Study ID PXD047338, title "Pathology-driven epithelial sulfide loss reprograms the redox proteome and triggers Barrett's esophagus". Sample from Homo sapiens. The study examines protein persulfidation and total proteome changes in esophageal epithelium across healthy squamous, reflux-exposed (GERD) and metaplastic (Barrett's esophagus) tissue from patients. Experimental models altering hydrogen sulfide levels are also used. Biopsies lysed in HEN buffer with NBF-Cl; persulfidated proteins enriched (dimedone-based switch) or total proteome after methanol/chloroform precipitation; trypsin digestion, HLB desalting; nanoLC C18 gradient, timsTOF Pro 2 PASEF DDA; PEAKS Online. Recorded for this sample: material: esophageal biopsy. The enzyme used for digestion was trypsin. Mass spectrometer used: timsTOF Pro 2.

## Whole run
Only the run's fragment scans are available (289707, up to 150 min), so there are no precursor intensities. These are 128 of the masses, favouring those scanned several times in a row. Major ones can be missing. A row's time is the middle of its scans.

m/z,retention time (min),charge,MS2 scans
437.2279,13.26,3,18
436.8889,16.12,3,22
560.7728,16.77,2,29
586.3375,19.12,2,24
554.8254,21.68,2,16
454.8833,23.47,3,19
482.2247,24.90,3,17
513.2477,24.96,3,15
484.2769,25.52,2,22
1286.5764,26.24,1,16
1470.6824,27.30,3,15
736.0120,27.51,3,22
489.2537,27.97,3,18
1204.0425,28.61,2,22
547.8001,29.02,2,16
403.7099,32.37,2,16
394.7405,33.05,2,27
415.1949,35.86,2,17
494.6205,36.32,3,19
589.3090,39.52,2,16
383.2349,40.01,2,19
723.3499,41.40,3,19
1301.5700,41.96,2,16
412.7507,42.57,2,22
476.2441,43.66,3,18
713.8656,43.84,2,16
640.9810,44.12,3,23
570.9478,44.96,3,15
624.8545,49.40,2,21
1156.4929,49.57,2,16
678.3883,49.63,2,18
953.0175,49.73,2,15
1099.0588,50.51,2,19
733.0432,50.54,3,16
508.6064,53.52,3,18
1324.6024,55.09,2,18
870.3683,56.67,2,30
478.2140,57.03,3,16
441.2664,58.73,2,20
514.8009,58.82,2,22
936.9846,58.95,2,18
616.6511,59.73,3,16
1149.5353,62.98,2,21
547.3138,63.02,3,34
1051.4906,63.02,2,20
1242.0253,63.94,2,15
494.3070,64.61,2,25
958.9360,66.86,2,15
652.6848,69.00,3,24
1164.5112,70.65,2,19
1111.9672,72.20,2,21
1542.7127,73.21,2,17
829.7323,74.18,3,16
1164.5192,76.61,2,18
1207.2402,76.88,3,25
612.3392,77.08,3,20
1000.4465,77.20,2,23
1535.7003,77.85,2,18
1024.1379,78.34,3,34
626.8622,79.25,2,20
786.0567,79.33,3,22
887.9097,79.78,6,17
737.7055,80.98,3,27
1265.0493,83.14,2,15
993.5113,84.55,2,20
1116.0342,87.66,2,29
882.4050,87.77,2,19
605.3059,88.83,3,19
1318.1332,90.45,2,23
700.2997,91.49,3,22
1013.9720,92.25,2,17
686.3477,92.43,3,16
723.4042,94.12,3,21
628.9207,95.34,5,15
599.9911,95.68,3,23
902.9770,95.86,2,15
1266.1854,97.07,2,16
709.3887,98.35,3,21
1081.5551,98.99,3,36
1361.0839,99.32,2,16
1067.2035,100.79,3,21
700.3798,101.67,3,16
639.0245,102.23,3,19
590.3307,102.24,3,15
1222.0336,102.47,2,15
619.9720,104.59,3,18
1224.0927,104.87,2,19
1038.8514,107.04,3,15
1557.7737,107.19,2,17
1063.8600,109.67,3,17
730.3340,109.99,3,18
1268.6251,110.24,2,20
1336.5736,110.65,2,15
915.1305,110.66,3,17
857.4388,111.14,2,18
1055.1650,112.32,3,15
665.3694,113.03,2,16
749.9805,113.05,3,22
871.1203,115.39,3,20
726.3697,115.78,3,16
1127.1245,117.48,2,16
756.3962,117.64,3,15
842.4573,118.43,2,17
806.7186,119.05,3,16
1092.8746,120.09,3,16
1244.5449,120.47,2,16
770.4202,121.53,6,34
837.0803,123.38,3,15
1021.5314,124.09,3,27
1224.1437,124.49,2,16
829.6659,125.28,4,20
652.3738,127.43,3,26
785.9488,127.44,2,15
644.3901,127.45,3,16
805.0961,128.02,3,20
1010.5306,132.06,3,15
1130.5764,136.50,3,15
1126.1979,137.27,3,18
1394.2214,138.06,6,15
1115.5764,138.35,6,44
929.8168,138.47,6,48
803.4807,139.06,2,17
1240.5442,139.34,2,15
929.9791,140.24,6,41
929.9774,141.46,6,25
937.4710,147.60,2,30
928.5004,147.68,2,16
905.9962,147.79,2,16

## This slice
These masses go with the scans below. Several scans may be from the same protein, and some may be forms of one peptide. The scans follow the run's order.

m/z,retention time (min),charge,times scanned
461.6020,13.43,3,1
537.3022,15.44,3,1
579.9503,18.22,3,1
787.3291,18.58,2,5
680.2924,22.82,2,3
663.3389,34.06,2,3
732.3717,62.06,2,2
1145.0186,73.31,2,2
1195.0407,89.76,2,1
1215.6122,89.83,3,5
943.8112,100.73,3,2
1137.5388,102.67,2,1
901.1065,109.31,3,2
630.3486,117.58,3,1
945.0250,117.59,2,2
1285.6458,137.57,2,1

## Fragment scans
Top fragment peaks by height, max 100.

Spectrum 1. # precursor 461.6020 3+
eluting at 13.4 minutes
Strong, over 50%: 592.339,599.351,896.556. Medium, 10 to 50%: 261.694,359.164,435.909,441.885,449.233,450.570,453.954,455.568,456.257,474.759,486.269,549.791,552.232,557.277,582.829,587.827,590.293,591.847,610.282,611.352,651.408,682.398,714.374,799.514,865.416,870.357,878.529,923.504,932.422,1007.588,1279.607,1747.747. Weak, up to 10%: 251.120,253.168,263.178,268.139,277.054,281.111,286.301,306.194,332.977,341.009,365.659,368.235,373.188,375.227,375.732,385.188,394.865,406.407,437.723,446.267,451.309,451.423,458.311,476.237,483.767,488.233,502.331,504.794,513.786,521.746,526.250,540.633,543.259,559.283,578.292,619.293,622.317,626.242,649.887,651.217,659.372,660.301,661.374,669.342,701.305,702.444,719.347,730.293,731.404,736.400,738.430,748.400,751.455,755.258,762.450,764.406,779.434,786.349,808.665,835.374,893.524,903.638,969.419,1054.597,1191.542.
Candidate: SLGTQPPKKAVEK [99%]
What each peak is: y8 at 896.56 | y9-17 at 1007.59 | y11^2 at 591.85 | y8-18 at 878.53 | y7 at 799.51 | y11-18^2 at 582.83 | b10^2 at 504.79 | y6 at 702.44 | y4 at 446.27 | y3 at 375.23

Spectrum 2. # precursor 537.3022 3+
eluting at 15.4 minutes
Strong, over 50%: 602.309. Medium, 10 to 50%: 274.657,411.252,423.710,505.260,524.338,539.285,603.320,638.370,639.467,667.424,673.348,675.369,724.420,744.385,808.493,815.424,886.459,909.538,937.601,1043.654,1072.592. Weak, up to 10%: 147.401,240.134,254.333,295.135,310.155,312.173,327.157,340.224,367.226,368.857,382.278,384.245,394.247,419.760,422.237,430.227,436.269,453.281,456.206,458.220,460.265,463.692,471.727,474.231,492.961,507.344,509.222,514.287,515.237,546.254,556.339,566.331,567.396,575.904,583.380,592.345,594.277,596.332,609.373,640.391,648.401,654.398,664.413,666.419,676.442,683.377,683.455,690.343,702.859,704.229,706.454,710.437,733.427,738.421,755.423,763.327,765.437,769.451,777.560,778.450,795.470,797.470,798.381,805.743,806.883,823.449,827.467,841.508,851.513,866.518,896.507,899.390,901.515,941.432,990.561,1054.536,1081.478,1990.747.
Candidate: AEVKKPAAAAAPGTAEK [90%]
What each peak is: y6 at 602.31 | y8 at 744.39 | y9 at 815.42 | y7 at 673.35 | y5 at 505.26 | y10 at 886.46 | internal-PGTAE at 456.21 | b10-18^2 at 460.27 | y12 at 1054.54 | b8 at 795.47 | y4-18 at 430.23 | internal-PAA at 240.13 | b8-17 at 778.45 | b11-18 at 990.56 | b5 at 556.34

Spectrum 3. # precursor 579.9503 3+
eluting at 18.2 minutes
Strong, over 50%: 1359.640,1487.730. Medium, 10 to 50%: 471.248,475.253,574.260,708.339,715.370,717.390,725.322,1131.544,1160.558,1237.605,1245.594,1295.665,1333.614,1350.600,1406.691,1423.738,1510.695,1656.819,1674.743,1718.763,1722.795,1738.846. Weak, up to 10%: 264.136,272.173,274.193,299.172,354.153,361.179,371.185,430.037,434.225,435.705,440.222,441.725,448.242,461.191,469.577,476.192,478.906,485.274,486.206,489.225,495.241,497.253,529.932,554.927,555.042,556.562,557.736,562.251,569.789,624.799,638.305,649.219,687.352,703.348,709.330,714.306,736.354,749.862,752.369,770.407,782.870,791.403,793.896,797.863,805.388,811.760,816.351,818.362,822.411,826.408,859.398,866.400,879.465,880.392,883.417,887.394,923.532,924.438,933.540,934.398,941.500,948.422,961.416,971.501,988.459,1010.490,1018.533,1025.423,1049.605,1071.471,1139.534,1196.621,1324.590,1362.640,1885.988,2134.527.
Candidate: SYKNNALNPEEM(ox)RR [90%]
What each peak is: y11 at 1359.64 | y12 at 1487.73 | y10 at 1245.59 | b10 at 1131.54 | y12-64 at 1423.74 | y6-17 at 816.35 | b7 at 791.40 | internal-NAL at 299.17

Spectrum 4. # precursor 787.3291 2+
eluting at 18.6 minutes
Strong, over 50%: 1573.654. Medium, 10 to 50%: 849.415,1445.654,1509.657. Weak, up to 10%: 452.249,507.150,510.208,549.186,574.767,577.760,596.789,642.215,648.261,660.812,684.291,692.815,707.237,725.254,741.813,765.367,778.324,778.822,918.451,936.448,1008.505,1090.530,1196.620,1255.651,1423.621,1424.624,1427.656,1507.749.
Candidate: (ac)-M(ox)ETM(ox)ASPGKDNYR [90%]
What each peak is: parent at 1573.65 | y7 at 849.42 | y8 at 936.45 | parent-17^2 at 778.82 | y12^2 at 692.82 | b6-18 at 707.24 | parent-18^2 at 778.32 | y12-64^2 at 660.81 | b6 at 725.25 | y12-17^2 at 684.29 | y10^2 at 577.76 | y8-18 at 918.45

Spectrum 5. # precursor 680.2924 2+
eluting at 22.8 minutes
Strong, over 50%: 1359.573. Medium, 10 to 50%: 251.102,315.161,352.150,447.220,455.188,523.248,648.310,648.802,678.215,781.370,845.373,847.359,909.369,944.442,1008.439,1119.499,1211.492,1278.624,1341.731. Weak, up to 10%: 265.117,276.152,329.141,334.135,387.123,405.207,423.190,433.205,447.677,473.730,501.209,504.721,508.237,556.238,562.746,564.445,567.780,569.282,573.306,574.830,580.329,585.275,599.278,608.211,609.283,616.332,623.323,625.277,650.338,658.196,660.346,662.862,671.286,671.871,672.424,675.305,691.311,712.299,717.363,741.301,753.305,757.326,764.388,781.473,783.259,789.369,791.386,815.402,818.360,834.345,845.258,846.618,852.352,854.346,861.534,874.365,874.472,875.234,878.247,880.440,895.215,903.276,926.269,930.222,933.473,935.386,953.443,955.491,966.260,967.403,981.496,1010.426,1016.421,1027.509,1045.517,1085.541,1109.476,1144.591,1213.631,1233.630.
Candidate: SYTVGVM(ox)M(diox)MHR [15%]; or SYTVGVMM(diox)M(ox)HR [10%]; or SYTVGVM(ox)MM(diox)HR [10%]; or something else [65%]
Localization is not certain.
What each peak is under the best match: parent at 1359.57 | y7 at 909.37 | y7-64 at 845.37 | b3 at 352.15 | y7^2 at 455.19 | y8-64 at 944.44 | y8 at 1008.44 | b2 at 251.10 | y6 at 852.35 | y9 at 1109.48 | b3-18 at 334.14 | parent-18^2 at 671.29 | y7-64^2 at 423.19 | b4-18 at 433.21 | y8^2 at 504.72 | b5 at 508.24

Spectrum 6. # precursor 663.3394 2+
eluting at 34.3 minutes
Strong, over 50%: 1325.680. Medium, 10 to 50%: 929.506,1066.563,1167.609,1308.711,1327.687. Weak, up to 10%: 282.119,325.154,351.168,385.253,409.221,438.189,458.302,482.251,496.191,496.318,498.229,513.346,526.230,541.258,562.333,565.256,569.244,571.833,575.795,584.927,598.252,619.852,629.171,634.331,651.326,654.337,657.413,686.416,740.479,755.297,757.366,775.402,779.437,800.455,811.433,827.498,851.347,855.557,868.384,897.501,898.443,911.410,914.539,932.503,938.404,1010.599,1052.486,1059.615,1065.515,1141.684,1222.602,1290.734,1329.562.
Candidate: SATHENDIALVR [99%]
What each peak is: parent at 1325.68 | y8 at 929.51 | y10 at 1167.61 | y9 at 1066.56 | y7 at 800.46 | parent-18^2 at 654.34 | b8 at 868.38 | y10-17^2 at 575.80 | b7 at 755.30 | y6 at 686.42 | y4 at 458.30 | b10 at 1052.49 | b5 at 526.23 | a5 at 498.23 | b8-17 at 851.35

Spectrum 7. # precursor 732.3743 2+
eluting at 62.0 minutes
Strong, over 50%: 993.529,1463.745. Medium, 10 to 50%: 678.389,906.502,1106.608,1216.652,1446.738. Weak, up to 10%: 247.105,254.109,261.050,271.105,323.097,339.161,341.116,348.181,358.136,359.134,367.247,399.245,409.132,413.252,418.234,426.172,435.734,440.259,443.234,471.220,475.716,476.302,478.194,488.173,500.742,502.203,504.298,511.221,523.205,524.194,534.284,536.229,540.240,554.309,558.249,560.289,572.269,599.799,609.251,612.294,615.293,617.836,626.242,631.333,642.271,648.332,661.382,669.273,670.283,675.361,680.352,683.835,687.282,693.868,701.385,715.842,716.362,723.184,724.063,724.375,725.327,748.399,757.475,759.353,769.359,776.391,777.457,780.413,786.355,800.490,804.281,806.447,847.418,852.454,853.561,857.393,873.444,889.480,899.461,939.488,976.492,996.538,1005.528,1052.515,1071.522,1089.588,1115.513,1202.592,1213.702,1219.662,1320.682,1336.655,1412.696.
Candidate: DNQLSEVANKFAK [99%]
What each peak is: parent at 1463.75 | y9 at 993.53 | y8 at 906.50 | y6 at 678.39 | y11-18 at 1216.65 | y10 at 1106.61 | b3 at 358.14 | y7 at 777.46 | y11^2 at 617.84 | y8-17 at 889.48 | b7 at 786.36 | b4 at 471.22 | y9-17 at 976.49 | b6-18 at 669.27 | y10-17 at 1089.59 | b6 at 687.28 | b11-17^2 at 615.29 | b5 at 558.25 | b8 at 857.39 | b5-18 at 540.24

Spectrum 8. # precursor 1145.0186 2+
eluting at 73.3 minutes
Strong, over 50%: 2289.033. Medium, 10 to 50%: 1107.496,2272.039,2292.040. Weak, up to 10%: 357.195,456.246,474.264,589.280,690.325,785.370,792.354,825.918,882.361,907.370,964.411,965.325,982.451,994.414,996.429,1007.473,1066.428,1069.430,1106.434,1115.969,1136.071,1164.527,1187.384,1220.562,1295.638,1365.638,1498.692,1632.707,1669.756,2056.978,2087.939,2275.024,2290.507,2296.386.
Candidate: TTATVDTYESLLSDSNSNQSR [90%]
What each peak is: parent at 2289.03 | y10 at 1107.50 | y9 at 994.41 | y8 at 907.37 | y7 at 792.35 | b9 at 982.45 | b12 at 1295.64 | b5-18 at 456.25 | b5 at 474.26 | b7 at 690.33 | b11-18 at 1164.53 | b6 at 589.28 | b9-18 at 964.41

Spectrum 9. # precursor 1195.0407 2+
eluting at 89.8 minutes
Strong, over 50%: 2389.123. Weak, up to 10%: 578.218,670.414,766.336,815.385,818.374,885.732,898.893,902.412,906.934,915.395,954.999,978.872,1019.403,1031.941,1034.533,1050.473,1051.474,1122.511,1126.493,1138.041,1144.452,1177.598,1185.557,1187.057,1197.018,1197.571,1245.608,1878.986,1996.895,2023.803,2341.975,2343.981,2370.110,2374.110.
Candidate: DTASDSPAGIDNPVFSPDEALDR [90%]
What each peak is: y11 at 1245.61 | y20^2 at 1051.47 | y7 at 815.39 | y19-18 at 1996.90 | y8 at 902.41 | b10 at 915.40 | y17^2 at 906.93 | b12 at 1144.45

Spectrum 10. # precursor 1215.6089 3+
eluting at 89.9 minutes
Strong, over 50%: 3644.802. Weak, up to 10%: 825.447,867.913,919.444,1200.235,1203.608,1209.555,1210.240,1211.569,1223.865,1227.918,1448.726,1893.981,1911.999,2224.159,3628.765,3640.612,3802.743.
Candidate: RQPNISVM(ox)QSPLVGVTSTPGTGQSM(ox)FSPASIGQPR [60%]; or something else [40%]
What each peak is: parent at 3644.80 | b18 at 1912.00 | b22 at 2224.16 | b18-18 at 1893.98 | y8 at 825.45

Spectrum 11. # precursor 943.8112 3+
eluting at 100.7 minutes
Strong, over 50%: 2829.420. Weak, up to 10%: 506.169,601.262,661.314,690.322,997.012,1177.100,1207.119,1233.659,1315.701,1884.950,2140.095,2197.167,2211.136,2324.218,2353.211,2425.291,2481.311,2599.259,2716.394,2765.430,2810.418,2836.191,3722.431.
Candidate: (ac)-ASM(ox)GTLAFDEYGRPFLIIKDQDRK [90%]
What each peak is: y18 at 2211.14 | y17 at 2140.10 | y23 at 2716.39 | y19 at 2324.22 | y20 at 2425.29 | b6-18 at 601.26 | y5 at 661.31 | b7 at 690.32 | y16^2 at 997.01

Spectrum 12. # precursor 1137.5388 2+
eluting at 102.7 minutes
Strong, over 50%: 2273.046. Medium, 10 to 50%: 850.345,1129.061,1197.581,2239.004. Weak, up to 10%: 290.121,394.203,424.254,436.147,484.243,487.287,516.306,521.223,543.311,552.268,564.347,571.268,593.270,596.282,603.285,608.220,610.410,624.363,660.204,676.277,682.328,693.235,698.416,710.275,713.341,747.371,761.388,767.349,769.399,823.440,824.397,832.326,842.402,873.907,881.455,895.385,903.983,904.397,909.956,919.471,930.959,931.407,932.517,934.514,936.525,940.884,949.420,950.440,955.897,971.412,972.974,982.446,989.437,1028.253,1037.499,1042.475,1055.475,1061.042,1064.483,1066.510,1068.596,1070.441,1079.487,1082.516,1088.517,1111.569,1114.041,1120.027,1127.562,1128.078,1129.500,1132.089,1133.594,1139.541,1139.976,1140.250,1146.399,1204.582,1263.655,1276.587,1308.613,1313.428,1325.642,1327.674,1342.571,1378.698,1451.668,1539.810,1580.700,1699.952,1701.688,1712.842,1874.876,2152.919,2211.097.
Candidate: EEAEDYLVQGGM(ox)SDGLYLLR [90%]
What each peak is: b7 at 850.35 | y11 at 1197.58 | y12 at 1325.64 | b7-18 at 832.33 | y8 at 936.53 | y4 at 564.35 | b8 at 949.42 | y19-17^2 at 1064.48 | y8-17 at 919.47 | y9-17 at 1066.51 | y14^2 at 769.40 | y11-64 at 1133.59 | b8-18 at 931.41 | y12-17 at 1308.61 | y17^2 at 972.97

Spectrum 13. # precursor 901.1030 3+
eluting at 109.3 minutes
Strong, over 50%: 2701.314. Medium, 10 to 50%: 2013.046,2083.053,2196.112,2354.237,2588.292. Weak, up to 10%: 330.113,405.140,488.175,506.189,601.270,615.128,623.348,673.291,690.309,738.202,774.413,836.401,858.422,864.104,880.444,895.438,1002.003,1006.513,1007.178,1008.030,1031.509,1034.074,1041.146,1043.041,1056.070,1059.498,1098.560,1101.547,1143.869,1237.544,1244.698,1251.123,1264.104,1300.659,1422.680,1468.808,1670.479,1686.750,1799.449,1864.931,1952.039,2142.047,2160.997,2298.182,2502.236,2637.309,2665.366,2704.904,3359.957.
Relative to scan 11, this peptide measures about 128.12 Da lighter. The peaks in common include scan 11's b7. Shifted by that mass: scan 11's y18 to 2083.05 (y17 here), y19 to 2196.11 (y18 here), y23 to 2588.29 (y22 here).
Candidate: (ac)-ASM(ox)GTLAFDEYGRPFLIIKDQDR [99%]
What each peak is: parent at 2701.31 | y20 at 2354.24 | y17 at 2083.05 | y22 at 2588.29 | y18 at 2196.11 | y15 at 1864.93 | parent-17^3 at 895.44 | b6-18 at 601.27 | b7 at 690.31 | b5 at 506.19 | y16^2 at 1006.51 | b5-18 at 488.18 | y18^2 at 1098.56 | b4 at 405.14 | y10 at 1244.70 | b22^2 at 1264.10 | y6 at 774.41 | y21^2 at 1251.12 | b3-18 at 330.11

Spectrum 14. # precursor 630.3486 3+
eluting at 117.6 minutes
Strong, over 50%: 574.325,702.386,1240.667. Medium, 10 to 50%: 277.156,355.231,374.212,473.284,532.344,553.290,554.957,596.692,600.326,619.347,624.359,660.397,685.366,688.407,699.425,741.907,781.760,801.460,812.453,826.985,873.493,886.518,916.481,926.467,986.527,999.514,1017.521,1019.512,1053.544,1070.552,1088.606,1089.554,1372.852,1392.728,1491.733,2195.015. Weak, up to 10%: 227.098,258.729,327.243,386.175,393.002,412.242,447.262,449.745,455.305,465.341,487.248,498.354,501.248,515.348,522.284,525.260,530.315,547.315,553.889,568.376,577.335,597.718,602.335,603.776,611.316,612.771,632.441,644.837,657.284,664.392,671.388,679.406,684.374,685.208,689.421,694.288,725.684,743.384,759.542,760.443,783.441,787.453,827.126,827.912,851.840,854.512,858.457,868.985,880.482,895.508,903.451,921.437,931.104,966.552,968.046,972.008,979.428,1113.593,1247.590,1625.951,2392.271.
Candidate: LYIGLAGLATDVQTVAQR [99%]
What each peak is: y6 at 702.39 | y5 at 574.33 | y12-18 at 1240.67 | y7 at 801.46 | b7 at 688.41 | y10-18 at 1070.55 | y3 at 374.21 | y9 at 1017.52 | y4 at 473.28 | y6-17 at 685.37 | y8 at 916.48 | b2 at 277.16 | b11 at 1088.61 | y9-18 at 999.51 | y15-17^2 at 741.91 | parent-18^3 at 624.36 | y6-18 at 684.37 | y8-18^2 at 449.75 | b4 at 447.26 | b9-18 at 854.51 | y7-18 at 783.44

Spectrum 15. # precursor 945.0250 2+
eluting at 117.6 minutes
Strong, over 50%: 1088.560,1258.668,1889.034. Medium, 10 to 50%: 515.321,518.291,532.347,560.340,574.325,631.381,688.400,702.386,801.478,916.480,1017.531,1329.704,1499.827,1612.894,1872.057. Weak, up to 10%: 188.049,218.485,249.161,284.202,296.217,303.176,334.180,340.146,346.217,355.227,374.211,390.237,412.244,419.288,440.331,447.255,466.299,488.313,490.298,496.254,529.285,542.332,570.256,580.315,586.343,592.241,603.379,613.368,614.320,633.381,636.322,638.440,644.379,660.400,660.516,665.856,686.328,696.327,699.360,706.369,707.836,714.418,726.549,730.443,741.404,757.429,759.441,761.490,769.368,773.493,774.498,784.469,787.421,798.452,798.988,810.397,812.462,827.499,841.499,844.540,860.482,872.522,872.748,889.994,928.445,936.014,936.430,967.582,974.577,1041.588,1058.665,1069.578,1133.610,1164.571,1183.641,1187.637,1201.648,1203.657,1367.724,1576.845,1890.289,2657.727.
The same neutral mass as scan 14, in a different charge state and at about the same time. The peaks in common include that scan's b4, b7, y3, y5, y6, y8 and y9.
Candidate: LYIGLAGLATDVQTVAQR [99%]
What each peak is: y10 at 1088.56 | parent at 1889.03 | y12 at 1258.67 | y9 at 1017.53 | b8 at 801.48 | y13 at 1329.70 | y16 at 1612.89 | y8 at 916.48 | b6 at 631.38 | b5 at 560.34 | y5 at 574.33 | y15 at 1499.83 | b7 at 688.40 | y6 at 702.39 | a5 at 532.35 | y11 at 1201.65 | b9 at 872.52 | y3 at 374.21 | a6 at 603.38 | b4 at 447.26 | b3 at 390.24 | a7 at 660.40 | parent-18^2 at 936.01 | b6-18 at 613.37 | b5-18 at 542.33 | a8 at 773.49 | y11-18 at 1183.64 | y15-18^2 at 741.40 | a2 at 249.16 | y2 at 303.18

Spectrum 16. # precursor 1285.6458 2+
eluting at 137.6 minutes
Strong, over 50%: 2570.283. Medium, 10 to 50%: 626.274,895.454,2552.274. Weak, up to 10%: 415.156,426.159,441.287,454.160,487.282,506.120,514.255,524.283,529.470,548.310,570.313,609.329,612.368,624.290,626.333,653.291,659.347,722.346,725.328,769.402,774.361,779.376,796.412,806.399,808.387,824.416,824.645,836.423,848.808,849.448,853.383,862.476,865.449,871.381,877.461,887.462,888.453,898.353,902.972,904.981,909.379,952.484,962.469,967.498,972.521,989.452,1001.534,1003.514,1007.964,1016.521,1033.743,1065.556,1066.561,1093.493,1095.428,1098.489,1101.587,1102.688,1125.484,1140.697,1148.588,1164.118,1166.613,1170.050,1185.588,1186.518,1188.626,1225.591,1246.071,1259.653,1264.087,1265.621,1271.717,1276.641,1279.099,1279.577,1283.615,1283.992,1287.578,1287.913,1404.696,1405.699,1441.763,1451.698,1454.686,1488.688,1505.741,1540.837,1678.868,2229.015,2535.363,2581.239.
Candidate: VTDYFVVAGLTDTSTLLDQEINR [99%]
What each peak is: parent at 2570.28 | b8 at 895.45 | b5 at 626.27 | y6 at 774.36 | b7 at 824.42 | b11 at 1166.61 | parent-18^2 at 1276.64 | y7 at 887.46 | y16-17^2 at 865.45 | y12 iso1 at 1405.70 | y21^2 at 1185.59 | y12 at 1404.70 | y13-17 at 1488.69 | y5 at 659.35 | b7-18 at 806.40 | y10 at 1188.63 | y4-17 at 514.26 | y13 at 1505.74 | b11-18 at 1148.59 | b9 at 952.48 | y9 at 1101.59 | b14-18 at 1451.70 | b8-18 at 877.46 | b10 at 1065.56

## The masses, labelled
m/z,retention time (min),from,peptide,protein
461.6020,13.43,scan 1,SLGTQPPKKAVEK,NOLC1
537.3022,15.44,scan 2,AEVKKPAAAAAPGTAEK,SERPINH1
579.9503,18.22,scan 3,SYKNNALNPEEM(ox)RR,KPNA6
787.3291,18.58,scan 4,(ac)-M(ox)ETM(ox)ASPGKDNYR,KPNA6
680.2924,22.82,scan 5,SYTVGVM(ox)M(diox)MHR (only a guess),"SERPINH1, if the peptide is right"
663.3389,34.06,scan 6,SATHENDIALVR,TMPRSS11D
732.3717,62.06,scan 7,DNQLSEVANKFAK,NOLC1
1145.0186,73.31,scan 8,TTATVDTYESLLSDSNSNQSR,DENND4C
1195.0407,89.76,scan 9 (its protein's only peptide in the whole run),DTASDSPAGIDNPVFSPDEALDR,SLC9A3 (rests on one peptide)
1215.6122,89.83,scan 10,RQPNISVM(ox)QSPLVGVTSTPGTGQSM(ox)FSPASIGQPR (uncertain),"NUP35, if the peptide is right"
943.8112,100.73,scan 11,(ac)-ASM(ox)GTLAFDEYGRPFLIIKDQDRK,CCT5
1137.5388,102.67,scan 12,EEAEDYLVQGGM(ox)SDGLYLLR,SYK
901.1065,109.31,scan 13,(ac)-ASM(ox)GTLAFDEYGRPFLIIKDQDR,CCT5
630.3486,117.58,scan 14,LYIGLAGLATDVQTVAQR,PSMB3
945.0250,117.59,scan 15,LYIGLAGLATDVQTVAQR,PSMB3
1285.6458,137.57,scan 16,VTDYFVVAGLTDTSTLLDQEINR,DENND4C

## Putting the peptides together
- Scans 1 and 7: 2 peptides of Nucleolar and coiled-body phosphoprotein 1 (NOLC1, Q14978). These scans cover residues 24-36 and 303-315 of its 699 residues.
- Scans 3 and 4: 2 peptides of Importin subunit alpha-7 (KPNA6, O60684). These scans cover residues 1-13 and 16-29 of its 536 residues.
- Scans 8 and 16: 2 peptides of DENN domain-containing protein 4C (DENND4C, Q5VZ89). These scans cover residues 9-31 and 1149-1169 of its 1909 residues.
- Scans 11 and 13: 2 peptides of T-complex protein 1 subunit epsilon (CCT5, P48643). These scans cover residues 2-25 of its 541 residues.